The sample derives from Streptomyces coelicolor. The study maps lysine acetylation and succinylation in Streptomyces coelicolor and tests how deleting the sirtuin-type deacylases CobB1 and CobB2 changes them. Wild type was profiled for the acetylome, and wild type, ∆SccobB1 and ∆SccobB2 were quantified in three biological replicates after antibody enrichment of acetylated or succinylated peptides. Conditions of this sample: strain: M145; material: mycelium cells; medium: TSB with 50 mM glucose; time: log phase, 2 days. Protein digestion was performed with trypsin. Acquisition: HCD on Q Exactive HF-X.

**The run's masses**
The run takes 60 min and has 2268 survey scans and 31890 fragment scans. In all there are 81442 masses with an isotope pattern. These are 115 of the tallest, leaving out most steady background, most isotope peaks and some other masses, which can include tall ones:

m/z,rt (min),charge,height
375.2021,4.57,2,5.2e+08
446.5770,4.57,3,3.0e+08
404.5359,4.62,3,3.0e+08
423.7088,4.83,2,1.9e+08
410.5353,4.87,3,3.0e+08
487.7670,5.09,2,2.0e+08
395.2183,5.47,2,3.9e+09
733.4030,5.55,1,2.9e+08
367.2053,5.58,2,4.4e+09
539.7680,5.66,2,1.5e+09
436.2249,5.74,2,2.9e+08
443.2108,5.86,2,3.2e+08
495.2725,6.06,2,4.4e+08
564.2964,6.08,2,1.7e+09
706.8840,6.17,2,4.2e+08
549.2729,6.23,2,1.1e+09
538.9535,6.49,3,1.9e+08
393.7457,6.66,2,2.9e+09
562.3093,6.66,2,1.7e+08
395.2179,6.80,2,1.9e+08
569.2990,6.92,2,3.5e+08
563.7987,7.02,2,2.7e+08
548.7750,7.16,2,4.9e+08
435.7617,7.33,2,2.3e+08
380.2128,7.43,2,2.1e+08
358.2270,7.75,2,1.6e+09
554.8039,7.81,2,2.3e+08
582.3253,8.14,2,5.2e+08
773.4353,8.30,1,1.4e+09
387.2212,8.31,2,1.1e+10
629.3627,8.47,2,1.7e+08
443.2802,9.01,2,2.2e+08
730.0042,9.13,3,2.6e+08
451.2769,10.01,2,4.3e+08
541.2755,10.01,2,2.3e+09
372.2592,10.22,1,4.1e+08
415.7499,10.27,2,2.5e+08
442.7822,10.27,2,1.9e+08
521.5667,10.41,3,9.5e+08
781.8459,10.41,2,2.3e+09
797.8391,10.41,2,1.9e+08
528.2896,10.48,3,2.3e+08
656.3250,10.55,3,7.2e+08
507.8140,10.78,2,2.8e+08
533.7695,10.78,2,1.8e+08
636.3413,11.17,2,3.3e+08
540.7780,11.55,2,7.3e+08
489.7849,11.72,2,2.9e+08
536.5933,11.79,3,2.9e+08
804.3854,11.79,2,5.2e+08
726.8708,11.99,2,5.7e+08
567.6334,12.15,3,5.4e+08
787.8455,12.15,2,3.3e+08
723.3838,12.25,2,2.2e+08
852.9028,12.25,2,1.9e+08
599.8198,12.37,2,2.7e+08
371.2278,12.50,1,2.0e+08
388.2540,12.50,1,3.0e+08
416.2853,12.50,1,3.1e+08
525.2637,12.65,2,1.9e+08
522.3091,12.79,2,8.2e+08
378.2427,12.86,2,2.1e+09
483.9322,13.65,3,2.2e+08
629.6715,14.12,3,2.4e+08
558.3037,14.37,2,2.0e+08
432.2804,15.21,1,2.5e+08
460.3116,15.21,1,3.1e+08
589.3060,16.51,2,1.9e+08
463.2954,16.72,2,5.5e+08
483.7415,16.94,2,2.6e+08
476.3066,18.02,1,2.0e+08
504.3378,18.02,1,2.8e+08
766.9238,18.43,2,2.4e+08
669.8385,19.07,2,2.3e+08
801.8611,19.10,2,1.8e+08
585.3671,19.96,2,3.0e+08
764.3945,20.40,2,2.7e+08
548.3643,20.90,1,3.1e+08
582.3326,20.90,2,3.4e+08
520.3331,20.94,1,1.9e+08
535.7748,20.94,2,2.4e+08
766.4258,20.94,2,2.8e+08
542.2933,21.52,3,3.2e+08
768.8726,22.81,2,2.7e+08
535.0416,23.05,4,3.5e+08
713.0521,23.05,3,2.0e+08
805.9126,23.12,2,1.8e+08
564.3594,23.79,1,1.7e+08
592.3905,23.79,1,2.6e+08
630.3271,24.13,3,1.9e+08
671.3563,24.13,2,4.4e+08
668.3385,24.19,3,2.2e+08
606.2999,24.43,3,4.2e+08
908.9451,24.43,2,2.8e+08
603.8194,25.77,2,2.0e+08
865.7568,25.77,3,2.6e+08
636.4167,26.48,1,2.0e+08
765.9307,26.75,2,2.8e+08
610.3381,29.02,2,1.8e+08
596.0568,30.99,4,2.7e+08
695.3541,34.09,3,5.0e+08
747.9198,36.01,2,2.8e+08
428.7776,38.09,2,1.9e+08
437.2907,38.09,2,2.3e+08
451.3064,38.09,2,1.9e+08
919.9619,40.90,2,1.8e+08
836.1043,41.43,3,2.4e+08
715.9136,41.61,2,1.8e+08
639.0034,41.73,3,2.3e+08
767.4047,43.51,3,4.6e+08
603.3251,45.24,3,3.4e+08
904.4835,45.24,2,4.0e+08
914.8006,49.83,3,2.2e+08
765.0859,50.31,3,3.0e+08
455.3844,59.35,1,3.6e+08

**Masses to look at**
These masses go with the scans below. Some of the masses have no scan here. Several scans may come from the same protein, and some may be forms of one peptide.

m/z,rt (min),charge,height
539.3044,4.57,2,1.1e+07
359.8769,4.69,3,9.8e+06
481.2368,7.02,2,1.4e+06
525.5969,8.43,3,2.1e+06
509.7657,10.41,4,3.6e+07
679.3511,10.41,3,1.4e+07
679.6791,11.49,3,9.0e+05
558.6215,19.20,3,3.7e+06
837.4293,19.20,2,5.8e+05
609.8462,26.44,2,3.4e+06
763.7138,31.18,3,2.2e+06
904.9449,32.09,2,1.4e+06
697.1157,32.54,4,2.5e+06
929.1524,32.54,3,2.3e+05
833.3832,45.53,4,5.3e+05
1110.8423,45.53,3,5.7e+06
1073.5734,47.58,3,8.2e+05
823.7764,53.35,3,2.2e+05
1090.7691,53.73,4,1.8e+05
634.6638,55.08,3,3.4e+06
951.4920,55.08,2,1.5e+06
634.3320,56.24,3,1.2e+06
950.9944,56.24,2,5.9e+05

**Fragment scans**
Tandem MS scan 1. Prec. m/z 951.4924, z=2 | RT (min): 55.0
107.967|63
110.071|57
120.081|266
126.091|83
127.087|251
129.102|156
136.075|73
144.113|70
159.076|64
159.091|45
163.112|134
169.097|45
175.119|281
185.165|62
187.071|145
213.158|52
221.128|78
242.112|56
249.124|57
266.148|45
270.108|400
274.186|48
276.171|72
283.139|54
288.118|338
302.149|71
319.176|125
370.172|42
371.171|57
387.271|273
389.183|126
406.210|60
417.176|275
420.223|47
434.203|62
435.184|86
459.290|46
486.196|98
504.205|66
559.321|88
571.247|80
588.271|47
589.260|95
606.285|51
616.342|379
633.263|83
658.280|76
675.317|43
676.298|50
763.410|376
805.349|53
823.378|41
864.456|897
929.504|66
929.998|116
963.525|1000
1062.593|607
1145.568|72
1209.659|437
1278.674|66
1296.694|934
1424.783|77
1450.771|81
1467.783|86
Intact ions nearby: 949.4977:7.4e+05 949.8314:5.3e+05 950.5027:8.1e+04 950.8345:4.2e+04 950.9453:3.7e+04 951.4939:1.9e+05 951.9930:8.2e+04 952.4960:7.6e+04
Candidates:
  DATFK[+43.0058]SFVVTFGGDLVR, very likely
From: SUF system FeS cluster assembly SufBD core domain-containing protein (SCO1924, Q9XAD2)
Peak labels: imm F = 120.081 | a(2)+ = 159.076 | y(1)+ = 175.119 | internal LV-CO = 185.165 | b(2)+ = 187.071 | internal LV = 213.158 | internal TF-CO = 221.128 | internal TF = 249.124 | b(3)-H2O+ = 270.108 | y(2)+ = 274.186 | b(3)+ = 288.118 | internal FK[+43.0058] = 319.176 | y(3)+ = 387.271 | internal FK[+43.0058]S = 406.210 | b(4)-H2O+ = 417.176 | internal TFK[+43.0058] = 420.223 | b(4)+ = 435.184 | y(5)+ = 559.321 | b(5)-H2O+ = 588.271 | b(5)-NH3+ = 589.260 | b(5)+ = 606.285 | y(6)+ = 616.342 | b(6)-NH3+ = 676.298 | y(7)+ = 763.410 | y(8)+ = 864.456 | y(9)+ = 963.525 | y(10)+ = 1062.593 | y(11)+ = 1209.659 | y(12)-H2O+ = 1278.674 | y(12)+ = 1296.694 | y(13)-NH3+ = 1450.771 | y(13)+ = 1467.783

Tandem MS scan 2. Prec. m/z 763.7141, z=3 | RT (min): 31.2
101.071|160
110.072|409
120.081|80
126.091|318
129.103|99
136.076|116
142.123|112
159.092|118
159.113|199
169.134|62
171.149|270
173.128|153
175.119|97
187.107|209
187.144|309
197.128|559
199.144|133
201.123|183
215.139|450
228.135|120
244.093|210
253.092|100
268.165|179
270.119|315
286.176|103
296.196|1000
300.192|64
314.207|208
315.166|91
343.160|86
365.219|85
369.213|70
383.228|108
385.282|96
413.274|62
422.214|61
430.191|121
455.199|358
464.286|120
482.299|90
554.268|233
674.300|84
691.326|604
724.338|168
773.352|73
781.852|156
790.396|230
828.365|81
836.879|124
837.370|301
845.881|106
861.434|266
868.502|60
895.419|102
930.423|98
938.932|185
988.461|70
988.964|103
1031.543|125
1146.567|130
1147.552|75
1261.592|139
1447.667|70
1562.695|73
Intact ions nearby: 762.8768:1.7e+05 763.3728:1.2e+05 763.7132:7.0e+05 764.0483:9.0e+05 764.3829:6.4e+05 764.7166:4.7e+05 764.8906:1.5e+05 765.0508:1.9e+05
Candidates:
  LTVVSVQDWDDK[+42.0106]AVHVGQHN, near certain
From: SUF system FeS cluster assembly SufBD core domain-containing protein (SCO1924, Q9XAD2)
Peak labels: imm Q = 101.071 | imm H = 110.072 | imm K(ac)-NH3 = 126.091 | imm W = 159.092 | internal VS-CO = 159.113 | internal VV-CO = 171.149 | internal TV-CO = 173.128 | internal VS = 187.107 | a(2)+ = 187.144 | b(2)-H2O+ = 197.128 | internal VV = 199.144 | internal TV = 201.123 | b(2)+ = 215.139 | internal VQ = 228.135 | internal QD = 244.093 | y(2)-NH3+ = 253.092 | internal VVS-H2O = 268.165 | y(2)+ = 270.119 | internal VVS = 286.176 | b(3)-H2O+ = 296.196 | internal TVV = 300.192 | b(3)+ = 314.207 | internal SVQ = 315.166 | internal VQD = 343.160 | a(4)+ = 385.282 | b(4)+ = 413.274 | internal HVGQ = 422.214 | internal SVQD = 430.191 | y(4)+ = 455.199 | b(5)-H2O+ = 482.299 | y(5)+ = 554.268 | y(6)-NH3+ = 674.300 | y(6)+ = 691.326 | y(12)++ = 724.338 | y(13)++ = 781.852 | y(7)+ = 790.396 | y(14)-H2O++ = 836.879 | y(14)-NH3++ = 837.370 | y(14)++ = 845.881 | y(8)+ = 861.434 | y(15)++ = 895.419 | y(16)-NH3++ = 930.423 | y(16)++ = 938.932 | y(17)++ = 988.461 | y(17)++ isotope = 988.964 | y(9)+ = 1031.543 | y(10)+ = 1146.567 | y(11)+ = 1261.592 | y(12)+ = 1447.667 | y(13)+ = 1562.695

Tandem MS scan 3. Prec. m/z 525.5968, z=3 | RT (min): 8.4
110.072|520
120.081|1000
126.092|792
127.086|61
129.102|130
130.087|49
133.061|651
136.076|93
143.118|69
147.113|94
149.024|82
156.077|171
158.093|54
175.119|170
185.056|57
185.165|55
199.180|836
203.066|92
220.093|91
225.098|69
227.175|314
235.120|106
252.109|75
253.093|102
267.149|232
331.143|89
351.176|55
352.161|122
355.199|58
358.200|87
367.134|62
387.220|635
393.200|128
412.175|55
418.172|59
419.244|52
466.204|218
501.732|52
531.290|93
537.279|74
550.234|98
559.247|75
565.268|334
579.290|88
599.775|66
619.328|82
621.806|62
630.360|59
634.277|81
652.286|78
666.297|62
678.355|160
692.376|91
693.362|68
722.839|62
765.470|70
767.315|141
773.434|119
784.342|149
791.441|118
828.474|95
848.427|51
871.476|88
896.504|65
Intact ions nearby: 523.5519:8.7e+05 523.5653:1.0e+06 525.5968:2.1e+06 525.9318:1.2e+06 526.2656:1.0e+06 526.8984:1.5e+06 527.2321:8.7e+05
Candidates:
  LLVDHNVPHC[+57.0215]K[+42.0106]SN, near certain
From: SUF system FeS cluster assembly SufBD core domain-containing protein (SCO1924, Q9XAD2)
Peak labels: imm H = 110.072 | imm K(ac)-NH3 = 126.092 | y(1)+ = 133.061 | imm K(ac) = 143.118 | a(2)+ = 199.180 | y(2)-NH3+ = 203.066 | y(2)+ = 220.093 | internal DH-CO = 225.098 | b(2)+ = 227.175 | internal PH = 235.120 | internal HN = 252.109 | internal DH = 253.093 | internal C[+57.0215]K[+42.0106] = 331.143 | internal HNV = 351.176 | internal VDH = 352.161 | internal DHN = 367.134 | b(7)-H2O++ = 387.220 | internal VDHN = 466.204 | y(4)+ = 550.234 | y(9)-NH3++ = 559.247 | internal PHC[+57.0215]K[+42.0106]S = 652.286 | y(11)-NH3++ = 666.297 | b(11)++ = 678.355 | b(6)+ = 692.376 | y(12)-NH3++ = 722.839 | y(6)-NH3+ = 767.315 | b(7)-H2O+ = 773.434 | y(6)+ = 784.342 | b(7)+ = 791.441 | b(8)-NH3+ = 871.476

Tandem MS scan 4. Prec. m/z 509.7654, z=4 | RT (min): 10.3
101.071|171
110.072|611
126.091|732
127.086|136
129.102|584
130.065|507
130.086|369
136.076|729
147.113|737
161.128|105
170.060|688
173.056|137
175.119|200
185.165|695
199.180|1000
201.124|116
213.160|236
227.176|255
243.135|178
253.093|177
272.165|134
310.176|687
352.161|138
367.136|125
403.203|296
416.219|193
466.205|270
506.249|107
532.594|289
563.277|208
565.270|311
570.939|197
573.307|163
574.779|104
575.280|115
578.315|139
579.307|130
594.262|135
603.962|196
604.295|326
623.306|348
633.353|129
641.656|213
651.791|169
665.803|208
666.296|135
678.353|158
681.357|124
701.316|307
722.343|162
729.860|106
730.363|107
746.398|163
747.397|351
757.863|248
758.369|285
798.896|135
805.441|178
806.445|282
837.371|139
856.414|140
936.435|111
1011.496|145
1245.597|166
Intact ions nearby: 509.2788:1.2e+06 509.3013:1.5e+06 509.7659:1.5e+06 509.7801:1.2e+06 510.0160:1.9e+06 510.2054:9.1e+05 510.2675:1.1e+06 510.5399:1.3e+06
Relative to scan 3, the neutral mass is about 461.26 Da heavier. Recurring here: scan 3's b(2)+ and b(11)++. Moved by the same mass: scan 3's y(2)+ to 681.357 (y(6)+ here), y(4)+ to 1011.496 (y(8)+ here), y(6)+ to 1245.597 (y(10)+ here).
Candidates:
  LLVDHNVPHC[+57.0215]K[+42.0106]SNAVYK, near certain
From: SUF system FeS cluster assembly SufBD core domain-containing protein (SCO1924, Q9XAD2)
Peak labels: imm H = 110.072 | imm K(ac)-NH3 = 126.091 | y(1)-H2O+ = 129.102 | y(1)-NH3+ = 130.086 | imm Y = 136.076 | y(1)+ = 147.113 | a(2)+ = 199.180 | b(2)+ = 227.176 | y(2)+ = 310.176 | internal VDH = 352.161 | internal DHN = 367.136 | internal VDHN = 466.205 | y(8)++ = 506.249 | y(13)+++ = 532.594 | y(14)+++ = 570.939 | y(9)++ = 574.779 | y(9)++ isotope = 575.280 | y(15)+++ = 603.962 | y(15)+++ isotope = 604.295 | y(10)++ = 623.306 | y(16)+++ = 641.656 | b(11)++ = 678.353 | y(6)+ = 681.357 | y(12)++ = 729.860 | y(12)++ isotope = 730.363 | y(8)+ = 1011.496 | y(10)+ = 1245.597

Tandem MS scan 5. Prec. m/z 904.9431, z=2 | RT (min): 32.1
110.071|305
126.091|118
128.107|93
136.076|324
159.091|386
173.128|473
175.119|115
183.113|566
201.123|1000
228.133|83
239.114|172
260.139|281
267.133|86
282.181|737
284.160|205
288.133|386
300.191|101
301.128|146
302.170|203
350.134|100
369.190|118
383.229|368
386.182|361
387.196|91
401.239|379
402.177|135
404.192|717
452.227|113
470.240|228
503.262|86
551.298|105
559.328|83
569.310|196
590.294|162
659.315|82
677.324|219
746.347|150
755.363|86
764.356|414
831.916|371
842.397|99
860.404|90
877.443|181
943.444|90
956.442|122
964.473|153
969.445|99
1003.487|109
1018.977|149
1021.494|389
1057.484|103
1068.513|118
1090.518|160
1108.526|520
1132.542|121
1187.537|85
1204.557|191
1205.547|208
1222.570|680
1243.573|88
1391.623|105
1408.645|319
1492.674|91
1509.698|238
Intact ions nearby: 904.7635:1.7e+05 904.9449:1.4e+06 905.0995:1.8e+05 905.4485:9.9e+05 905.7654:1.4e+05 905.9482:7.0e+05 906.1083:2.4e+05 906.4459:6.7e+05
Candidates: unassigned

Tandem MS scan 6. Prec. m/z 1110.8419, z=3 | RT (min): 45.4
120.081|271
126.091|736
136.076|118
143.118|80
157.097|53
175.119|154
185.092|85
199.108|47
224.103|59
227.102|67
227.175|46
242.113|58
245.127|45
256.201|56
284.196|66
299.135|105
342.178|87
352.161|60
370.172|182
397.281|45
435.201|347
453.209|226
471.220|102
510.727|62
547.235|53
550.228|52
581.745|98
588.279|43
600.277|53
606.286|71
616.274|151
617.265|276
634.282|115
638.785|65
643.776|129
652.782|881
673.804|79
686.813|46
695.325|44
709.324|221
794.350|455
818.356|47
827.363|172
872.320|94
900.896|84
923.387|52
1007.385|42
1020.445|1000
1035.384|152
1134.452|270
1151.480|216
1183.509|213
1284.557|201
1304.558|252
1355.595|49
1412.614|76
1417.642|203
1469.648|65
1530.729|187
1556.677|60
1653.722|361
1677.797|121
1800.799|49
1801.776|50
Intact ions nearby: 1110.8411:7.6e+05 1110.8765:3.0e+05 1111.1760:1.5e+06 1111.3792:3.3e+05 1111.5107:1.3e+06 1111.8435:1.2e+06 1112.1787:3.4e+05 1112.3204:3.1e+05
Candidates:
  AADTC[+57.0215]TDHYVK[+42.0106]LLFPSGGATYPEPFDMER, near certain
From: FAD-binding FR-type domain-containing protein (SCO1623, Q9RJ78)
Peak labels: imm F = 120.081 | imm K(ac)-NH3 = 126.091 | imm Y = 136.076 | imm K(ac) = 143.118 | internal PS-CO = 157.097 | y(1)+ = 175.119 | internal PS = 185.092 | internal PE-CO = 199.108 | internal PSG-H2O = 224.103 | internal PE = 227.102 | internal LL = 227.175 | internal PSG = 242.113 | internal FP = 245.127 | internal K[+42.0106]L-CO = 256.201 | internal K[+42.0106]L = 284.196 | internal PSGG = 299.135 | internal PSGGA = 370.172 | internal K[+42.0106]LL = 397.281 | y(3)+ = 435.201 | internal PEPF = 471.220 | y(8)++ = 510.727 | y(4)+ = 550.228 | b(11)-H2O++ = 643.776 | b(11)++ = 652.782 | b(12)++ = 709.324 | y(6)+ = 794.350 | y(15)-H2O++ = 818.356 | y(15)++ = 827.363 | b(8)+ = 872.320 | y(16)++ = 900.896 | y(7)+ = 923.387 | a(9)+ = 1007.385 | y(8)+ = 1020.445 | b(9)+ = 1035.384 | b(10)+ = 1134.452 | y(9)+ = 1183.509 | y(10)+ = 1284.557 | b(11)+ = 1304.558 | y(11)+ = 1355.595 | y(12)+ = 1412.614 | b(12)+ = 1417.642 | y(13)+ = 1469.648 | b(13)+ = 1530.729 | y(14)+ = 1556.677 | y(15)+ = 1653.722 | b(14)+ = 1677.797 | y(16)+ = 1800.799

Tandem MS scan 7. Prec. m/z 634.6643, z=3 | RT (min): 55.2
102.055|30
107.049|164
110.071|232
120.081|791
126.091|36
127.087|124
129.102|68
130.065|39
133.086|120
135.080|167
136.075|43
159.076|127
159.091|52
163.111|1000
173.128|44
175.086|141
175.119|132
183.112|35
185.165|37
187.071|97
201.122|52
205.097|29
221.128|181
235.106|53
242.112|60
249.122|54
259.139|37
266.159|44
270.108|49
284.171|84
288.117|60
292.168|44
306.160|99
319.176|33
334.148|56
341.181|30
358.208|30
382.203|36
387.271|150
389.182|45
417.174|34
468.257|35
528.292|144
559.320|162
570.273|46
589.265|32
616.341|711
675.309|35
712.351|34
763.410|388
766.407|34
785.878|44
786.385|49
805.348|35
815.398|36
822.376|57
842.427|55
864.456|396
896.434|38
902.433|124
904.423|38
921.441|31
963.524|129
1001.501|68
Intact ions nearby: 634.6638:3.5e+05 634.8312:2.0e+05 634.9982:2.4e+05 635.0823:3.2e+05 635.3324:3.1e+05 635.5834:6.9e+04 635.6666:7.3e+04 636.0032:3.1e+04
Same neutral mass as scan 1, at another charge and at about the same time. The peaks in common include that scan's b(3)+, y(1)+, y(3)+, y(5)+, y(6)+, y(7)+, y(8)+ and y(9)+.
Candidates:
  DATFK[+43.0058]SFVVTFGGDLVR, very likely
From: SUF system FeS cluster assembly SufBD core domain-containing protein (SCO1924, Q9XAD2)
Peak labels: imm F = 120.081 | a(2)+ = 159.076 | internal VT-CO = 173.128 | y(1)+ = 175.119 | internal VT-H2O = 183.112 | b(2)+ = 187.071 | internal VT = 201.122 | internal FG = 205.097 | internal TF-CO = 221.128 | internal SF = 235.106 | internal TF = 249.122 | internal K[+43.0058]S = 259.139 | b(3)-H2O+ = 270.108 | b(3)+ = 288.117 | internal FK[+43.0058] = 319.176 | y(3)+ = 387.271 | b(4)-H2O+ = 417.174 | y(5)+ = 559.320 | b(5)-NH3+ = 589.265 | y(6)+ = 616.341 | b(6)-H2O+ = 675.309 | y(7)+ = 763.410 | b(7)-H2O+ = 822.376 | y(8)+ = 864.456 | b(8)-H2O+ = 921.441 | y(9)+ = 963.524

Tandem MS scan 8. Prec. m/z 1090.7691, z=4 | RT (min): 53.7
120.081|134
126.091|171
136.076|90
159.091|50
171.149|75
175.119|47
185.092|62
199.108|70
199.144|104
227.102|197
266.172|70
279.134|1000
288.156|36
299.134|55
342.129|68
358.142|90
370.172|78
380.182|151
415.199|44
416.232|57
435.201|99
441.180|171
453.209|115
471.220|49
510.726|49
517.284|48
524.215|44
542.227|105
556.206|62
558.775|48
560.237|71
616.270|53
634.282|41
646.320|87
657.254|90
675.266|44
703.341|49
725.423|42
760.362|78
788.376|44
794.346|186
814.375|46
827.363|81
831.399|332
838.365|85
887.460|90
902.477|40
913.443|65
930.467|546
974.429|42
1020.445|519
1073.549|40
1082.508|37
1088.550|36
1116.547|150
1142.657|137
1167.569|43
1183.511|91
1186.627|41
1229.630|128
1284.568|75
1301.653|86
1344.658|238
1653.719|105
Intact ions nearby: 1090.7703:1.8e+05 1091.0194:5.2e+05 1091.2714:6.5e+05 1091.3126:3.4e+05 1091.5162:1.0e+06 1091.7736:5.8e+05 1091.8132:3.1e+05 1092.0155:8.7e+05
Against scan 6, the neutral mass is about 1029.54 Da heavier. Recurring here: scan 6's y(3)+, y(6)+, y(8)+, y(8)++, y(9)+, y(10)+, y(15)+ and y(15)++.
Candidates:
  VVLGGEGLSAFAADTC[+57.0215]TDHYVK[+42.0106]LLFPSGGATYPEPFDMER, very likely
From: FAD-binding FR-type domain-containing protein (SCO1623, Q9RJ78)
Peak labels: imm F = 120.081 | imm K(ac)-NH3 = 126.091 | imm Y = 136.076 | a(2)+ = 171.149 | y(1)+ = 175.119 | b(2)+ = 199.144 | internal PSGG = 299.134 | internal PSGGA = 370.172 | y(3)+ = 435.201 | internal PEPF = 471.220 | y(8)++ = 510.726 | b(8)+ = 725.423 | y(6)+ = 794.346 | y(15)++ = 827.363 | y(8)+ = 1020.445 | b(21)++ = 1082.508 | y(9)+ = 1183.511 | y(10)+ = 1284.568 | y(15)+ = 1653.719

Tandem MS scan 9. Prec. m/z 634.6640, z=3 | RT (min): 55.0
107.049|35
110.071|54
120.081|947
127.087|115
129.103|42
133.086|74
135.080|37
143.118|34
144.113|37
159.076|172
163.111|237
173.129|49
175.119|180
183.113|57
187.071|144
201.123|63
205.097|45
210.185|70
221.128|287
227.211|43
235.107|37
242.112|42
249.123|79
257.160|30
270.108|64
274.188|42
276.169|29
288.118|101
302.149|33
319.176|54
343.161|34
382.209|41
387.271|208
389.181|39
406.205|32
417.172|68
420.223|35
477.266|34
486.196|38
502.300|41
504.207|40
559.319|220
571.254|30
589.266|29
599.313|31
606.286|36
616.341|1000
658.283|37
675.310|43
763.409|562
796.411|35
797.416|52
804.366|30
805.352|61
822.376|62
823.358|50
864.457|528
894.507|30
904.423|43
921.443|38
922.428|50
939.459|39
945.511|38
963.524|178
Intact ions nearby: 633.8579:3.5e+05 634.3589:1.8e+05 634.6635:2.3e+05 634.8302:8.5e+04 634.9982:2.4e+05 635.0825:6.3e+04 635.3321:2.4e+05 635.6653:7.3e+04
Same neutral mass as scan 1, at another charge and at about the same time. The peaks in common include that scan's y(1)+, y(2)+, y(3)+, y(5)+, y(6)+, y(7)+, y(8)+ and y(9)+.
Candidates:
  DATFK[+43.0058]SFVVTFGGDLVR, very likely
From: SUF system FeS cluster assembly SufBD core domain-containing protein (SCO1924, Q9XAD2)
Peak labels: imm F = 120.081 | a(2)+ = 159.076 | internal VT-CO = 173.129 | y(1)+ = 175.119 | internal VT-H2O = 183.113 | b(2)+ = 187.071 | internal VT = 201.123 | internal FG = 205.097 | internal TF-CO = 221.128 | internal SF = 235.107 | internal TF = 249.123 | y(2)-NH3+ = 257.160 | b(3)-H2O+ = 270.108 | y(2)+ = 274.188 | b(3)+ = 288.118 | internal FK[+43.0058] = 319.176 | internal GGDL = 343.161 | y(7)++ = 382.209 | y(3)+ = 387.271 | internal FK[+43.0058]S = 406.205 | b(4)-H2O+ = 417.172 | internal TFK[+43.0058] = 420.223 | y(4)+ = 502.300 | y(5)+ = 559.319 | b(5)-NH3+ = 589.266 | y(6)-NH3+ = 599.313 | b(5)+ = 606.286 | y(6)+ = 616.341 | b(6)-H2O+ = 675.310 | y(7)+ = 763.409 | b(7)-H2O+ = 822.376 | b(7)-NH3+ = 823.358 | y(8)+ = 864.457 | b(8)-H2O+ = 921.443 | b(8)-NH3+ = 922.428 | b(8)+ = 939.459 | y(9)-H2O+ = 945.511 | y(9)+ = 963.524

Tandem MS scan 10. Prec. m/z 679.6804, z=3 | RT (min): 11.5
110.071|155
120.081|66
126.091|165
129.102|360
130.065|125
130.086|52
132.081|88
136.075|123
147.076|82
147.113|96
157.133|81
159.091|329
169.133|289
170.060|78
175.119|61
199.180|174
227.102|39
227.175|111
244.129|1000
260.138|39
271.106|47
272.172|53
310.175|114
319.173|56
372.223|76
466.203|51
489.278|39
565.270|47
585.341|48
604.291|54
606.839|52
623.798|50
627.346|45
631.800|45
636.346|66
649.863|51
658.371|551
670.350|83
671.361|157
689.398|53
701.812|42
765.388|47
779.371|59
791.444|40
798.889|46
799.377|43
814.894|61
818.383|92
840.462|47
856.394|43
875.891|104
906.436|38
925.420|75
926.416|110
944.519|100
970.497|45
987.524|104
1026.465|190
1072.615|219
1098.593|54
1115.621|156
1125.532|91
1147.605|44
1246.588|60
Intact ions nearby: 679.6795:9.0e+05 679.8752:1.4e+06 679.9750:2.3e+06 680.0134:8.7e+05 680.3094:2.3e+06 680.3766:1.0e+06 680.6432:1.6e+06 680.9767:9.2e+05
Compared with scan 4, the neutral mass is about 0.99 Da heavier. The peaks in common include that scan's b(2)+, y(1)+ and y(2)+. Moved by the same mass, divided by the ion's charge: that scan's y(10)+ to 1246.588, y(10)++ to 623.798, y(15)+++ to 604.291.
Candidates:
  LLVDHNVPHC[+57.0215]K[+43.0058]SNAVYK, likely
From: SUF system FeS cluster assembly SufBD core domain-containing protein (SCO1924, Q9XAD2), if the peptide is right
Peak labels: imm H = 110.071 | y(1)-H2O+ = 129.102 | y(1)-NH3+ = 130.086 | imm Y = 136.075 | y(2)-NH3++ = 147.076 | y(1)+ = 147.113 | a(2)+ = 199.180 | b(2)+ = 227.175 | y(2)+ = 310.175 | y(15)+++ = 604.291 | y(10)++ = 623.798 | b(13)++ = 779.371 | b(7)+ = 791.444 | y(13)++ = 798.889 | b(14)++ = 814.894 | y(14)++ = 856.394 | y(10)+ = 1246.588

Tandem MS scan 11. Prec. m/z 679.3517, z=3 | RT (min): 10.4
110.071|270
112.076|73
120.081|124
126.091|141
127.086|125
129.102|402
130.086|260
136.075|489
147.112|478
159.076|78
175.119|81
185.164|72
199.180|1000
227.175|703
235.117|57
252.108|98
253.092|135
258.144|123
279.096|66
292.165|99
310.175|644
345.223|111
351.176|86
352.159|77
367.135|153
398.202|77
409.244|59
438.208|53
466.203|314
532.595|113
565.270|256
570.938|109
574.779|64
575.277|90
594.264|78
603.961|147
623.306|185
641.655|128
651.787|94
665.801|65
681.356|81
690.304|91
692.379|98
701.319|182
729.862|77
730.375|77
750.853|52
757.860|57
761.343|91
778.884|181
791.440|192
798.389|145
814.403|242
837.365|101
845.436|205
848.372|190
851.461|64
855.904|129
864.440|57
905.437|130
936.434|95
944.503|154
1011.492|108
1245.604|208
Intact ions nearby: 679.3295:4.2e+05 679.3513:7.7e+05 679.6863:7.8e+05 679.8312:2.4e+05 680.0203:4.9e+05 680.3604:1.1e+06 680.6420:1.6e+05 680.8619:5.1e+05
Same neutral mass as scan 4, in a different charge state and at about the same time. Shared peaks include scan 4's y(8)+, y(9)++, y(10)+, y(10)++, y(12)++, y(14)+++, y(15)+++ and y(16)+++.
Candidates:
  LLVDHNVPHC[+57.0215]K[+42.0106]SNAVYK, near certain
From: SUF system FeS cluster assembly SufBD core domain-containing protein (SCO1924, Q9XAD2)
Peak labels: imm H = 110.071 | imm K(ac)-NH3 = 126.091 | y(1)-H2O+ = 129.102 | y(1)-NH3+ = 130.086 | imm Y = 136.075 | y(1)+ = 147.112 | a(2)+ = 199.180 | b(2)+ = 227.175 | internal PH = 235.117 | internal HN = 252.108 | internal DH = 253.092 | internal K[+42.0106]S = 258.144 | y(2)-H2O+ = 292.165 | y(2)+ = 310.175 | internal HNV = 351.176 | internal VDH = 352.159 | internal DHN = 367.135 | y(3)+ = 409.244 | internal VDHN = 466.203 | y(14)+++ = 570.938 | y(9)++ = 574.779 | y(9)++ isotope = 575.277 | y(15)+++ = 603.961 | y(10)++ = 623.306 | y(16)+++ = 641.655 | y(6)+ = 681.356 | y(12)++ = 729.862 | b(13)++ = 778.884 | b(7)+ = 791.440 | y(13)++ = 798.389 | b(14)++ = 814.403 | y(7)+ = 851.461 | y(14)++ = 855.904 | y(15)++ = 905.437 | y(8)+ = 1011.492 | y(10)+ = 1245.604

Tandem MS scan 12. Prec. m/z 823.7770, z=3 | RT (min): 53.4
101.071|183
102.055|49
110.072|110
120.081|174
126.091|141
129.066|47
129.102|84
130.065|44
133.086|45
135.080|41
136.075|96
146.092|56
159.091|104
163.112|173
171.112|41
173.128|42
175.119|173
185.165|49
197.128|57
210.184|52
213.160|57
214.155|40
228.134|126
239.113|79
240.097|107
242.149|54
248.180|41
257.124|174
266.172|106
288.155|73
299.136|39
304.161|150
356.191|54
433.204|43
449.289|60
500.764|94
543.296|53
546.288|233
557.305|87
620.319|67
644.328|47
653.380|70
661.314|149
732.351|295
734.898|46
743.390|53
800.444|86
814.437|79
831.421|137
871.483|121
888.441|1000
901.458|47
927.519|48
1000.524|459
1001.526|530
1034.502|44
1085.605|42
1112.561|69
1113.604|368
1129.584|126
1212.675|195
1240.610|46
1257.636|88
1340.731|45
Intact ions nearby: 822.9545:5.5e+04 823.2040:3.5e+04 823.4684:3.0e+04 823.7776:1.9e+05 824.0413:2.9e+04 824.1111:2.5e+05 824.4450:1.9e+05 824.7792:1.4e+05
Candidates:
  LVVHGFFAELVQQIGVADIEER, near certain
From: SUF system FeS cluster assembly SufBD core domain-containing protein (SCO1924, Q9XAD2)
Peak labels: imm Q = 101.071 | imm E = 102.055 | imm H = 110.072 | imm F = 120.081 | internal IG = 171.112 | y(1)+ = 175.119 | a(2)+ = 185.165 | b(2)+ = 213.160 | internal QI-CO = 214.155 | internal VQ = 228.134 | internal QI = 242.149 | internal QQ = 257.124 | y(2)+ = 304.161 | internal VQQ = 356.191 | y(3)+ = 433.204 | b(4)+ = 449.289 | b(9)++ = 500.764 | y(4)+ = 546.288 | b(10)++ = 557.305 | y(11)-H2O++ = 620.319 | b(6)+ = 653.380 | y(5)+ = 661.314 | y(6)+ = 732.351 | b(13)++ = 734.898 | b(7)+ = 800.444 | y(7)+ = 831.421 | b(8)+ = 871.483 | y(8)+ = 888.441 | b(9)+ = 1000.524 | y(9)+ = 1001.526 | y(10)-NH3+ = 1112.561 | b(10)+ = 1113.604 | y(10)+ = 1129.584 | b(11)+ = 1212.675 | y(11)-NH3+ = 1240.610 | y(11)+ = 1257.636 | b(12)+ = 1340.731

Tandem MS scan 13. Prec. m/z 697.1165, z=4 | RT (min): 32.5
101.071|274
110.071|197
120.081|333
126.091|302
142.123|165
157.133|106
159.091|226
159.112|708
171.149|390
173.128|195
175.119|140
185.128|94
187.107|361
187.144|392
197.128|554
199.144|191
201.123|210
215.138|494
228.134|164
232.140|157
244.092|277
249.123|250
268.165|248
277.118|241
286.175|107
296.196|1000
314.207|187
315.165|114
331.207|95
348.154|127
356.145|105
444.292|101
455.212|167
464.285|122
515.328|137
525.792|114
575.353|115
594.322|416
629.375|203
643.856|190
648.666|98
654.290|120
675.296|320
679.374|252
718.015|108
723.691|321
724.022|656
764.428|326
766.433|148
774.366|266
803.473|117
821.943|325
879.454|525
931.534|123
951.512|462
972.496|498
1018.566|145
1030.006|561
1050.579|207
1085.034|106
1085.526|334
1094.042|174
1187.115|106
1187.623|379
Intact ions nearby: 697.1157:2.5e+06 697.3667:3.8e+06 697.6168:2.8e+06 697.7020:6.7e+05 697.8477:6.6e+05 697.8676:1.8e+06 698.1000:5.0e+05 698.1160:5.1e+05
Relative to scan 2, this peptide measures about 496.32 Da heavier. Shared peaks include scan 2's b(2)+ and b(3)+. Shifted by that mass, divided by the ion's charge: that scan's y(2)+ to 766.433 (y(7)+ here), y(4)+ to 951.512 (y(9)+ here), y(5)+ to 1050.579 (y(10)+ here), y(12)++ to 972.496 (y(17)++ here), y(13)++ to 1030.006 (y(18)++ here).
Candidates:
  LTVVSVQDWDDK[+42.0106]AVHVGQHNALVGR, near certain
From: SUF system FeS cluster assembly SufBD core domain-containing protein (SCO1924, Q9XAD2)
Peak labels: imm Q = 101.071 | imm H = 110.071 | imm K(ac)-NH3 = 126.091 | internal AL-CO = 157.133 | imm W = 159.091 | internal VS-CO = 159.112 | internal VV-CO = 171.149 | internal TV-CO = 173.128 | y(1)+ = 175.119 | internal AL = 185.128 | internal VS = 187.107 | a(2)+ = 187.144 | b(2)-H2O+ = 197.128 | internal VV = 199.144 | internal TV = 201.123 | b(2)+ = 215.138 | internal VQ = 228.134 | y(2)+ = 232.140 | internal QD = 244.092 | internal VVS-H2O = 268.165 | internal VVS = 286.175 | b(3)-H2O+ = 296.196 | b(3)+ = 314.207 | internal SVQ = 315.165 | y(3)+ = 331.207 | y(4)+ = 444.292 | y(5)+ = 515.328 | y(10)++ = 525.792 | y(11)++ = 594.322 | y(6)+ = 629.375 | y(12)++ = 643.856 | y(17)+++ = 648.666 | y(13)++ = 679.374 | y(14)++ = 764.428 | y(7)+ = 766.433 | y(15)++ = 821.943 | y(16)++ = 879.454 | y(9)+ = 951.512 | y(17)++ = 972.496 | y(18)++ = 1030.006 | y(10)+ = 1050.579 | y(19)-H2O++ = 1085.034 | y(19)-NH3++ = 1085.526 | y(19)++ = 1094.042

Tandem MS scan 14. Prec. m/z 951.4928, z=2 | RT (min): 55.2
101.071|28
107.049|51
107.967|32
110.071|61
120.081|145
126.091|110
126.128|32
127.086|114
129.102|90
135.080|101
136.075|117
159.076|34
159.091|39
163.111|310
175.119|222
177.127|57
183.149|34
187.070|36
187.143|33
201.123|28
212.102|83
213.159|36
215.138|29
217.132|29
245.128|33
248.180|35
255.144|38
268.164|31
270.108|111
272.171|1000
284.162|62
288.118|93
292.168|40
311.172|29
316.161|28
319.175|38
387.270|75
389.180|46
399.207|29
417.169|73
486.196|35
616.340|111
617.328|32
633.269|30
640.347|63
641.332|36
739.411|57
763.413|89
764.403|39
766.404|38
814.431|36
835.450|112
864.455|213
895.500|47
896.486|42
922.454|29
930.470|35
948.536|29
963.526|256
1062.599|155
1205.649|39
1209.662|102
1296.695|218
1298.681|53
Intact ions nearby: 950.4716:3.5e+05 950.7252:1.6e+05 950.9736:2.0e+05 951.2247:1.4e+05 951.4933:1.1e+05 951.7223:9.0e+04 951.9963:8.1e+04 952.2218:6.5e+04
Candidates:
  DATFK[+42.0106]SFVVTFGGDLVR at M+1, near certain
From: SUF system FeS cluster assembly SufBD core domain-containing protein (SCO1924, Q9XAD2)
Peak labels: imm F = 120.081 | imm K(ac)-NH3 = 126.091 | a(2)+ = 159.076 | y(1)+ = 175.119 | b(2)+ = 187.070 | b(3)-H2O+ = 270.108 | b(3)+ = 288.118 | y(3)+ = 387.270 | y(6)+ = 616.340 | y(12)-NH3++ = 640.347 | y(7)+ = 763.413 | y(8)+ = 864.455 | y(9)+ = 963.526 | y(10)+ = 1062.599 | y(11)+ = 1209.662 | y(12)+ = 1296.695

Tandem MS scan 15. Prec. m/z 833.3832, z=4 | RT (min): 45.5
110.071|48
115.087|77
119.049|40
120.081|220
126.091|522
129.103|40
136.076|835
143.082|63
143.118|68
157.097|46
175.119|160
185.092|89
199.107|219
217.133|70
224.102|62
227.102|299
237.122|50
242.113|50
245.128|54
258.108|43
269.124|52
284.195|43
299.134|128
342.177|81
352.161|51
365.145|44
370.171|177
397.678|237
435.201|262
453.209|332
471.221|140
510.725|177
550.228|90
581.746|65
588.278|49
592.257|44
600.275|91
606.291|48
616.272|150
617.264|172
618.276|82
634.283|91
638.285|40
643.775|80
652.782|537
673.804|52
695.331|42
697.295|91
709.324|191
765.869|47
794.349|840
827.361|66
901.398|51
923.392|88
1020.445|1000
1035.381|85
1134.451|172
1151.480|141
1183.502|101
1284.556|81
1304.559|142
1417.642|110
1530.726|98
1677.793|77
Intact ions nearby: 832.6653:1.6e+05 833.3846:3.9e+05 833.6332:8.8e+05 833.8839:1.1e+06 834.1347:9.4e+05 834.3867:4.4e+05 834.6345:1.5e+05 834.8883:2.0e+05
The same neutral mass as scan 6, at another charge and at about the same time. Recurring here: that scan's y(4)+, y(6)+, y(7)+, y(8)+, y(8)++, y(9)+, y(10)+ and y(15)++.
Candidates:
  AADTC[+57.0215]TDHYVK[+42.0106]LLFPSGGATYPEPFDMER, near certain
From: FAD-binding FR-type domain-containing protein (SCO1623, Q9RJ78)
Peak labels: imm H = 110.071 | a(2)+ = 115.087 | imm F = 120.081 | imm K(ac)-NH3 = 126.091 | imm Y = 136.076 | b(2)+ = 143.082 | imm K(ac) = 143.118 | internal PS-CO = 157.097 | y(1)+ = 175.119 | internal PS = 185.092 | internal PE-CO = 199.107 | internal FP-CO = 217.133 | internal PSG-H2O = 224.102 | internal PE = 227.102 | internal PSG = 242.113 | internal FP = 245.128 | b(3)+ = 258.108 | internal K[+42.0106]L = 284.195 | internal PSGG = 299.134 | internal PSGGA = 370.171 | y(6)++ = 397.678 | y(3)+ = 435.201 | internal PEPF = 471.221 | y(8)++ = 510.725 | y(4)+ = 550.228 | y(9)++ = 592.257 | b(11)-H2O++ = 643.775 | b(11)++ = 652.782 | y(5)+ = 697.295 | b(12)++ = 709.324 | b(13)++ = 765.869 | y(6)+ = 794.349 | y(15)++ = 827.361 | y(7)+ = 923.392 | y(8)+ = 1020.445 | b(9)+ = 1035.381 | b(10)+ = 1134.451 | y(9)+ = 1183.502 | y(10)+ = 1284.556 | b(11)+ = 1304.559 | b(12)+ = 1417.642 | b(13)+ = 1530.726 | b(14)+ = 1677.793

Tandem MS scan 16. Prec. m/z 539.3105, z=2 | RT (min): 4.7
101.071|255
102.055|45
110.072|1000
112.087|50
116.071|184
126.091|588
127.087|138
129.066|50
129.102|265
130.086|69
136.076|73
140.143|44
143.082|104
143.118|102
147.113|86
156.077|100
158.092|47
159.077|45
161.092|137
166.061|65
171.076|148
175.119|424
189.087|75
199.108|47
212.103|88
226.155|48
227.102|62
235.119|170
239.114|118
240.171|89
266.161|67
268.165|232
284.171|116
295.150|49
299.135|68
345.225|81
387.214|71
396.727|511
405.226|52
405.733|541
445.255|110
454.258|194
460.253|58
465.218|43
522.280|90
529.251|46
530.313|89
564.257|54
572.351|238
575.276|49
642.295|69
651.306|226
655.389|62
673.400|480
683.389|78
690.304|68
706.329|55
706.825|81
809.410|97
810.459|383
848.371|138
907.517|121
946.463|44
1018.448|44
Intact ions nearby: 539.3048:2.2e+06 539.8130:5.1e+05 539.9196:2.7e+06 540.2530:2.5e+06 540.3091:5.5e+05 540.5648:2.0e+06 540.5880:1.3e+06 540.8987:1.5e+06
Candidates:
  K[+42.0106]PHTAQVVR, near certain
From: FAD-binding FR-type domain-containing protein (SCO1623, Q9RJ78)
Peak labels: imm Q = 101.071 | imm H = 110.072 | imm R-NH3 = 112.087 | imm K(ac)-NH3 = 126.091 | a(1)+ = 143.118 | y(1)-NH3+ = 158.092 | y(1)+ = 175.119 | internal PH = 235.119 | internal HT = 239.114 | a(2)+ = 240.171 | b(2)+ = 268.165 | b(3)-H2O+ = 387.214 | y(7)-H2O++ = 396.727 | b(3)+ = 405.226 | y(7)++ = 405.733 | y(8)-H2O++ = 445.255 | y(8)++ = 454.258 | y(5)+ = 572.351 | y(6)-H2O+ = 655.389 | y(6)+ = 673.400 | y(7)+ = 810.459 | y(8)+ = 907.517

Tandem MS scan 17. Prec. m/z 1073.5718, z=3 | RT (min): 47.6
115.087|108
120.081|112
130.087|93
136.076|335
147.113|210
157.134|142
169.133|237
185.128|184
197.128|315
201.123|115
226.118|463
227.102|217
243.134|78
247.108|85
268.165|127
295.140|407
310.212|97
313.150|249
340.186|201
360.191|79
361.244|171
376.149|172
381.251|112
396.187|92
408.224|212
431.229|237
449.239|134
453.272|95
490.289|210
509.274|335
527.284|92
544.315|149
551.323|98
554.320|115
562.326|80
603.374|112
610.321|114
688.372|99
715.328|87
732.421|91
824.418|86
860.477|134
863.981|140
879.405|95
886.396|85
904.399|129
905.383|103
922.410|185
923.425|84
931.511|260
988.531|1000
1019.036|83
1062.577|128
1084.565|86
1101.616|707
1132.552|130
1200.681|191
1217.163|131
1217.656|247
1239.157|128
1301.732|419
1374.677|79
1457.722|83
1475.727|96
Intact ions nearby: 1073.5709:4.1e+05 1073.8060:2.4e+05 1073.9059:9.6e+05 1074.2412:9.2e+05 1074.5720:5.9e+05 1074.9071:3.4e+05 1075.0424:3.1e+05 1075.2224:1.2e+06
Candidates: no peptide assigned

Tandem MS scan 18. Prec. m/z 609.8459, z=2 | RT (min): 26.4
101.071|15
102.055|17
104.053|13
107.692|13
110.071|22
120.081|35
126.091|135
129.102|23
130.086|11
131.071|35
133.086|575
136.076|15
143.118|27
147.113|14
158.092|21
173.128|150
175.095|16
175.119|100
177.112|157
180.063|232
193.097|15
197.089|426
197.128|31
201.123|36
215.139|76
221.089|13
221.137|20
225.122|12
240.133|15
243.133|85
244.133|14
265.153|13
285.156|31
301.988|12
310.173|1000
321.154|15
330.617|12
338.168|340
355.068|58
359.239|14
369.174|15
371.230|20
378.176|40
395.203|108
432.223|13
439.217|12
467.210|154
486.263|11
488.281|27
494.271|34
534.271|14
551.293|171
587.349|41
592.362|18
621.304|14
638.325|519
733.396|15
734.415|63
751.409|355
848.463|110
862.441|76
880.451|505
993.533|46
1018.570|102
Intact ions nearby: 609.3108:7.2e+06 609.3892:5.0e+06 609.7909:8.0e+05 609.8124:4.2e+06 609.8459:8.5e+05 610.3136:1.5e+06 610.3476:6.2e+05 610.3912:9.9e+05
Candidates:
  TVK[+42.0106]NFVELAR, very likely
From: Peptidyl-prolyl cis-trans isomerase (SCO3856, Q9XA08)
Peak labels: imm E = 102.055 | imm F = 120.081 | imm K(ac)-NH3 = 126.091 | imm K(ac) = 143.118 | y(1)-NH3+ = 158.092 | a(2)+ = 173.128 | y(1)+ = 175.119 | b(2)+ = 201.123 | y(3)+ = 359.239 | b(3)+ = 371.230 | y(4)+ = 488.281 | y(5)+ = 587.349 | y(6)+ = 734.415 | y(7)+ = 848.463 | y(8)+ = 1018.570

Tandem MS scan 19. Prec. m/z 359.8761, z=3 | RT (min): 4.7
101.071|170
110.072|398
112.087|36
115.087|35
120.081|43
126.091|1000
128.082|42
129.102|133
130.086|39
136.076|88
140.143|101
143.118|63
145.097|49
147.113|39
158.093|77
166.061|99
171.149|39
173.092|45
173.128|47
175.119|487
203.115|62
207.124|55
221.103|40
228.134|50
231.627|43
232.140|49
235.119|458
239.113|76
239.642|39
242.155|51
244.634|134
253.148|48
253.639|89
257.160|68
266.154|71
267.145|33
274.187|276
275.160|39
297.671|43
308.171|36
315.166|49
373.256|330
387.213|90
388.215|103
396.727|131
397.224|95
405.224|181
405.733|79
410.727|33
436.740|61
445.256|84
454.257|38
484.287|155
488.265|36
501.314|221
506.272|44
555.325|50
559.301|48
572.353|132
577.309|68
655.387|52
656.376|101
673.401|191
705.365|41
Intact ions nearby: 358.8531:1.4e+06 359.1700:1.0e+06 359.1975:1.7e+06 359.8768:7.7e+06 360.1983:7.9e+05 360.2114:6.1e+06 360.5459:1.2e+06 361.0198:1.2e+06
The same neutral mass as scan 16, at another charge and at about the same time. Shared peaks include that scan's b(3)+, y(1)+, y(5)+, y(6)+, y(7)++ and y(8)++.
Candidates:
  K[+42.0106]PHTAQVVR, near certain
From: FAD-binding FR-type domain-containing protein (SCO1623, Q9RJ78)
Peak labels: imm Q = 101.071 | imm H = 110.072 | imm R-NH3 = 112.087 | imm K(ac)-NH3 = 126.091 | a(1)+ = 143.118 | internal TA-CO = 145.097 | y(1)-NH3+ = 158.093 | internal TA = 173.092 | y(1)+ = 175.119 | b(3)++ = 203.115 | internal PH-CO = 207.124 | internal HT-H2O = 221.103 | internal QV = 228.134 | internal PH = 235.119 | internal HT = 239.113 | b(4)-H2O++ = 244.634 | b(4)++ = 253.639 | y(2)-NH3+ = 257.160 | y(2)+ = 274.187 | y(3)+ = 373.256 | b(3)-H2O+ = 387.213 | y(7)-H2O++ = 396.727 | y(7)-NH3++ = 397.224 | b(3)+ = 405.224 | y(7)++ = 405.733 | y(8)-H2O++ = 445.256 | y(8)++ = 454.257 | y(4)-NH3+ = 484.287 | b(4)-H2O+ = 488.265 | y(4)+ = 501.314 | b(4)+ = 506.272 | y(5)-NH3+ = 555.325 | b(5)-H2O+ = 559.301 | y(5)+ = 572.353 | b(5)+ = 577.309 | y(6)-H2O+ = 655.387 | y(6)-NH3+ = 656.376 | y(6)+ = 673.401 | b(6)+ = 705.365

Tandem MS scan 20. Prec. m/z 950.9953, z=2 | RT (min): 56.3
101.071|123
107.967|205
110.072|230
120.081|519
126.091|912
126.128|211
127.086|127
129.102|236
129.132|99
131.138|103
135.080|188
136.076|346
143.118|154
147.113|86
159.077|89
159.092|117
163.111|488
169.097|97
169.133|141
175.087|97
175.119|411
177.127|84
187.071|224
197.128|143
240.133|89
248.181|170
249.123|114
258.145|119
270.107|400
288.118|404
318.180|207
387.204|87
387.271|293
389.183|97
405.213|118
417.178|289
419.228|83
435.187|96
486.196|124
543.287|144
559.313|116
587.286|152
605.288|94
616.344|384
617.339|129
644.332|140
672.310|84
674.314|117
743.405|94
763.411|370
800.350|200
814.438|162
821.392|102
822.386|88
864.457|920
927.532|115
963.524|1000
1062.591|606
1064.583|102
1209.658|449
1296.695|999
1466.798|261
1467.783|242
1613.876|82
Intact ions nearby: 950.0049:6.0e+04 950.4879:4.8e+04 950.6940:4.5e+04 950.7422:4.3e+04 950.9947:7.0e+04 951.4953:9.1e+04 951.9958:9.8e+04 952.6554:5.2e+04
Compared with scan 9, this peptide measures about 0.99 Da lighter. Shared peaks include that scan's b(3)+, y(1)+, y(3)+, y(5)+, y(6)+, y(7)+, y(8)+ and y(9)+. Moved by the same mass: scan 9's b(5)+ to 605.288.
Candidates:
  DATFK[+42.0106]SFVVTFGGDLVR, near certain
From: SUF system FeS cluster assembly SufBD core domain-containing protein (SCO1924, Q9XAD2)
Peak labels: imm F = 120.081 | imm K(ac)-NH3 = 126.091 | imm K(ac) = 143.118 | a(2)+ = 159.077 | y(1)+ = 175.119 | b(2)+ = 187.071 | internal K[+42.0106]S-H2O = 240.133 | internal TF = 249.123 | internal K[+42.0106]S = 258.145 | b(3)-H2O+ = 270.107 | b(3)+ = 288.118 | internal FK[+42.0106] = 318.180 | internal FK[+42.0106]S-H2O = 387.204 | y(3)+ = 387.271 | internal FK[+42.0106]S = 405.213 | b(4)-H2O+ = 417.178 | internal TFK[+42.0106] = 419.228 | b(4)+ = 435.187 | y(5)+ = 559.313 | b(5)-H2O+ = 587.286 | b(5)+ = 605.288 | y(6)+ = 616.344 | b(6)-H2O+ = 674.314 | y(7)+ = 763.411 | y(8)+ = 864.457 | y(9)+ = 963.524 | y(10)+ = 1062.591 | y(11)+ = 1209.658 | y(12)+ = 1296.695 | y(13)+ = 1466.798 | y(14)+ = 1613.876

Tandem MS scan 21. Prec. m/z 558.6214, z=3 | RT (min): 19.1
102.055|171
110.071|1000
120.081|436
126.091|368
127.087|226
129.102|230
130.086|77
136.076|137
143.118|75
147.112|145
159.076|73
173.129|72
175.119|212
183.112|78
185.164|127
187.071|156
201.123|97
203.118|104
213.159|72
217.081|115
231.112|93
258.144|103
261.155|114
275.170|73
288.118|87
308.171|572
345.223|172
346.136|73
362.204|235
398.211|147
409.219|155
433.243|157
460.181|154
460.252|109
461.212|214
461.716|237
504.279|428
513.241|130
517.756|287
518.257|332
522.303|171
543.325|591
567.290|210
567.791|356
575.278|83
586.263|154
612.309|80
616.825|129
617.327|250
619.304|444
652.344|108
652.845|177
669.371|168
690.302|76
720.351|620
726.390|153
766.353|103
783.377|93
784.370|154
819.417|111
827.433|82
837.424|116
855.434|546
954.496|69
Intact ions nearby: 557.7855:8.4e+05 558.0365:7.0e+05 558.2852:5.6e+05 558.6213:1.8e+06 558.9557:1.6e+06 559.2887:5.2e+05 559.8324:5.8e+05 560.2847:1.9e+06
Candidates:
  K[+42.0106]HTIFGEVTDAASQK, near certain
From: Peptidyl-prolyl cis-trans isomerase (SCO3856, Q9XA08)
Peak labels: imm E = 102.055 | imm H = 110.071 | imm F = 120.081 | imm K(ac)-NH3 = 126.091 | y(1)-H2O+ = 129.102 | y(1)-NH3+ = 130.086 | a(1)+ = 143.118 | y(1)+ = 147.112 | internal AS = 159.076 | internal VT-CO = 173.129 | internal VT-H2O = 183.112 | internal GE = 187.071 | internal VT = 201.123 | internal TD = 217.081 | y(2)-NH3+ = 258.144 | y(2)+ = 275.170 | internal TDA = 288.118 | b(2)+ = 308.171 | y(3)+ = 362.204 | b(3)+ = 409.219 | y(4)+ = 433.243 | y(5)+ = 504.279 | b(4)+ = 522.303 | b(11)-H2O++ = 612.309 | y(6)+ = 619.304 | b(5)-NH3+ = 652.344 | b(5)+ = 669.371 | y(7)+ = 720.351 | b(6)+ = 726.390 | y(8)+ = 819.417 | b(7)-H2O+ = 837.424 | b(7)+ = 855.434 | b(8)+ = 954.496

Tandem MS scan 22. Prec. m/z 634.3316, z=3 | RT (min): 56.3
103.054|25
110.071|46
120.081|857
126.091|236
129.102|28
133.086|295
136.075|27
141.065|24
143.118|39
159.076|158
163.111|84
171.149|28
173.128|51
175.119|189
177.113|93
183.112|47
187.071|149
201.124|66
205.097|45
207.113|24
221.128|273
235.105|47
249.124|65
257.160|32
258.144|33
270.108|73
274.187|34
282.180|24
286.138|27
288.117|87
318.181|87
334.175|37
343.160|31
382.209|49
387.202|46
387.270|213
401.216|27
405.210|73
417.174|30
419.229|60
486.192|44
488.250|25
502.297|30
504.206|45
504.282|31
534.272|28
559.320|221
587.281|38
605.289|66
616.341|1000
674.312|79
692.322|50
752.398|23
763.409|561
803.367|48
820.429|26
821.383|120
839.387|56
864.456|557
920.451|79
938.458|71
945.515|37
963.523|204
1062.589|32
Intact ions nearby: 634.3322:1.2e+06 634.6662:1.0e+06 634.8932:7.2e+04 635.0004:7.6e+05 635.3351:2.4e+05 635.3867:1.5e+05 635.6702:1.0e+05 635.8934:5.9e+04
The same neutral mass as scan 20, in a different charge state and at about the same time. The peaks in common include that scan's y(1)+, y(3)+, y(5)+, y(6)+, y(7)+, y(8)+, y(9)+ and y(10)+.
Candidates:
  DATFK[+42.0106]SFVVTFGGDLVR, near certain
From: SUF system FeS cluster assembly SufBD core domain-containing protein (SCO1924, Q9XAD2)
Peak labels: imm F = 120.081 | imm K(ac)-NH3 = 126.091 | imm K(ac) = 143.118 | a(2)+ = 159.076 | internal VT-CO = 173.128 | y(1)+ = 175.119 | internal VT-H2O = 183.112 | b(2)+ = 187.071 | internal VT = 201.124 | internal FG = 205.097 | internal SF-CO = 207.113 | internal TF-CO = 221.128 | internal SF = 235.105 | internal TF = 249.124 | y(2)-NH3+ = 257.160 | internal K[+42.0106]S = 258.144 | b(3)-H2O+ = 270.108 | y(2)+ = 274.187 | internal GDL = 286.138 | b(3)+ = 288.117 | internal FK[+42.0106] = 318.181 | internal SFV = 334.175 | internal GGDL = 343.160 | y(7)++ = 382.209 | internal FK[+42.0106]S-H2O = 387.202 | y(3)+ = 387.270 | internal TFK[+42.0106]-H2O = 401.216 | internal FK[+42.0106]S = 405.210 | b(4)-H2O+ = 417.174 | internal TFK[+42.0106] = 419.229 | y(4)+ = 502.297 | internal K[+42.0106]SFV = 504.282 | y(5)+ = 559.320 | b(5)-H2O+ = 587.281 | b(5)+ = 605.289 | y(6)+ = 616.341 | b(6)-H2O+ = 674.312 | b(6)+ = 692.322 | y(7)+ = 763.409 | b(7)-H2O+ = 821.383 | b(7)+ = 839.387 | y(8)+ = 864.456 | b(8)-H2O+ = 920.451 | b(8)+ = 938.458 | y(9)-H2O+ = 945.515 | y(9)+ = 963.523 | y(10)+ = 1062.589

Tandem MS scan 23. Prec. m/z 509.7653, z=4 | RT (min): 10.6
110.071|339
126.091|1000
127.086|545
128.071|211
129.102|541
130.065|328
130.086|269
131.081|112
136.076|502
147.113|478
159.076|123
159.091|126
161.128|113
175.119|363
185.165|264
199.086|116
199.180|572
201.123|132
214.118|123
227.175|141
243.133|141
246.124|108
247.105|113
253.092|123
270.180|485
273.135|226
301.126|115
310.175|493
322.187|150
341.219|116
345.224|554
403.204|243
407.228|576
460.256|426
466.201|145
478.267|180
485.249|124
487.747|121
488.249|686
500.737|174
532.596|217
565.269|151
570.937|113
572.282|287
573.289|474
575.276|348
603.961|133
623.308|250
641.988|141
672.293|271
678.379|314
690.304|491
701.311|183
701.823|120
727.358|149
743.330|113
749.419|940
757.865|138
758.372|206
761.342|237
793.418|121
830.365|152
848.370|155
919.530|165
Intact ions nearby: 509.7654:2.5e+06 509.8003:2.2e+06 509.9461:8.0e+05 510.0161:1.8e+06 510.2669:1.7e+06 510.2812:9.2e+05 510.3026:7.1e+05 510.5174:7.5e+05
The same precursor as scan 4 and at about the same time. Recurring here: scan 4's b(2)+, y(1)+, y(2)+, y(10)++, y(13)+++, y(14)+++ and y(15)+++.
Candidates:
  LLVDHNVPHC[+57.0215]K[+42.0106]SNAVYK, very likely
From: SUF system FeS cluster assembly SufBD core domain-containing protein (SCO1924, Q9XAD2)
Peak labels: imm H = 110.071 | imm K(ac)-NH3 = 126.091 | y(1)-H2O+ = 129.102 | y(1)-NH3+ = 130.086 | imm Y = 136.076 | y(1)+ = 147.113 | a(2)+ = 199.180 | b(2)+ = 227.175 | y(2)+ = 310.175 | y(13)+++ = 532.596 | y(14)+++ = 570.937 | y(15)+++ = 603.961 | y(10)++ = 623.308

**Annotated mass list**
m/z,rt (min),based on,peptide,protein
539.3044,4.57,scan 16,K[+42.0106]PHTAQVVR,FAD-binding FR-type domain-containing protein (Q9RJ78)
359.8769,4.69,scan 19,K[+42.0106]PHTAQVVR,FAD-binding FR-type domain-containing protein (Q9RJ78)
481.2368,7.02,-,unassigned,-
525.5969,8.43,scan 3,LLVDHNVPHC[+57.0215]K[+42.0106]SN,SUF system FeS cluster assembly SufBD core domain-containing protein (Q9XAD2)
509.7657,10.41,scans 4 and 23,LLVDHNVPHC[+57.0215]K[+42.0106]SNAVYK,SUF system FeS cluster assembly SufBD core domain-containing protein (Q9XAD2)
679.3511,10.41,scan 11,LLVDHNVPHC[+57.0215]K[+42.0106]SNAVYK,SUF system FeS cluster assembly SufBD core domain-containing protein (Q9XAD2)
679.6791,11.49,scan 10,LLVDHNVPHC[+57.0215]K[+43.0058]SNAVYK (uncertain),"SUF system FeS cluster assembly SufBD core domain-containing protein (Q9XAD2), if the peptide is right"
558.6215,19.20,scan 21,K[+42.0106]HTIFGEVTDAASQK,Peptidyl-prolyl cis-trans isomerase (Q9XA08)
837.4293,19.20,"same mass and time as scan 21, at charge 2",K[+42.0106]HTIFGEVTDAASQK,Peptidyl-prolyl cis-trans isomerase (Q9XA08)
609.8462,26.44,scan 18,TVK[+42.0106]NFVELAR,Peptidyl-prolyl cis-trans isomerase (Q9XA08)
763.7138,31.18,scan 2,LTVVSVQDWDDK[+42.0106]AVHVGQHN,SUF system FeS cluster assembly SufBD core domain-containing protein (Q9XAD2)
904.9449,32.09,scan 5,unassigned,-
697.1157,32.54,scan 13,LTVVSVQDWDDK[+42.0106]AVHVGQHNALVGR,SUF system FeS cluster assembly SufBD core domain-containing protein (Q9XAD2)
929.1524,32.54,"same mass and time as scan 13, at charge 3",LTVVSVQDWDDK[+42.0106]AVHVGQHNALVGR,SUF system FeS cluster assembly SufBD core domain-containing protein (Q9XAD2)
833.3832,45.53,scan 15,AADTC[+57.0215]TDHYVK[+42.0106]LLFPSGGATYPEPFDMER,FAD-binding FR-type domain-containing protein (Q9RJ78)
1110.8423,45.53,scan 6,AADTC[+57.0215]TDHYVK[+42.0106]LLFPSGGATYPEPFDMER,FAD-binding FR-type domain-containing protein (Q9RJ78)
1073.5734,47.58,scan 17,unassigned,-
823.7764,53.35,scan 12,LVVHGFFAELVQQIGVADIEER,SUF system FeS cluster assembly SufBD core domain-containing protein (Q9XAD2)
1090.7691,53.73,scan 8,VVLGGEGLSAFAADTC[+57.0215]TDHYVK[+42.0106]LLFPSGGATYPEPFDMER,FAD-binding FR-type domain-containing protein (Q9RJ78)
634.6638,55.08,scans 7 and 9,DATFK[+43.0058]SFVVTFGGDLVR,SUF system FeS cluster assembly SufBD core domain-containing protein (Q9XAD2)
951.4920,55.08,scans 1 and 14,DATFK[+42.0106]SFVVTFGGDLVR at M+1,SUF system FeS cluster assembly SufBD core domain-containing protein (Q9XAD2)
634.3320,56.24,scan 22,DATFK[+42.0106]SFVVTFGGDLVR,SUF system FeS cluster assembly SufBD core domain-containing protein (Q9XAD2)
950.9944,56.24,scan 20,DATFK[+42.0106]SFVVTFGGDLVR,SUF system FeS cluster assembly SufBD core domain-containing protein (Q9XAD2)

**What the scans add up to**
- Scans 1, 2, 3, 4, 7, 9, 11, 12, 13, 14, 20, 22 and 23: 6 peptides of SUF system FeS cluster assembly SufBD core domain-containing protein (SCO1924, Q9XAD2). These scans cover residues 182-223, 255-271 and 359-380 of its 394 residues. Scan 10 may belong here too.
- Scans 6, 8, 15, 16 and 19: 3 peptides of FAD-binding FR-type domain-containing protein (SCO1623, Q9RJ78). These scans cover residues 11-19 and 30-69 of its 280 residues.
- Scans 18 and 21: 2 peptides of Peptidyl-prolyl cis-trans isomerase (SCO3856, Q9XA08). These scans cover residues 28-37 and 130-144 of its 177 residues.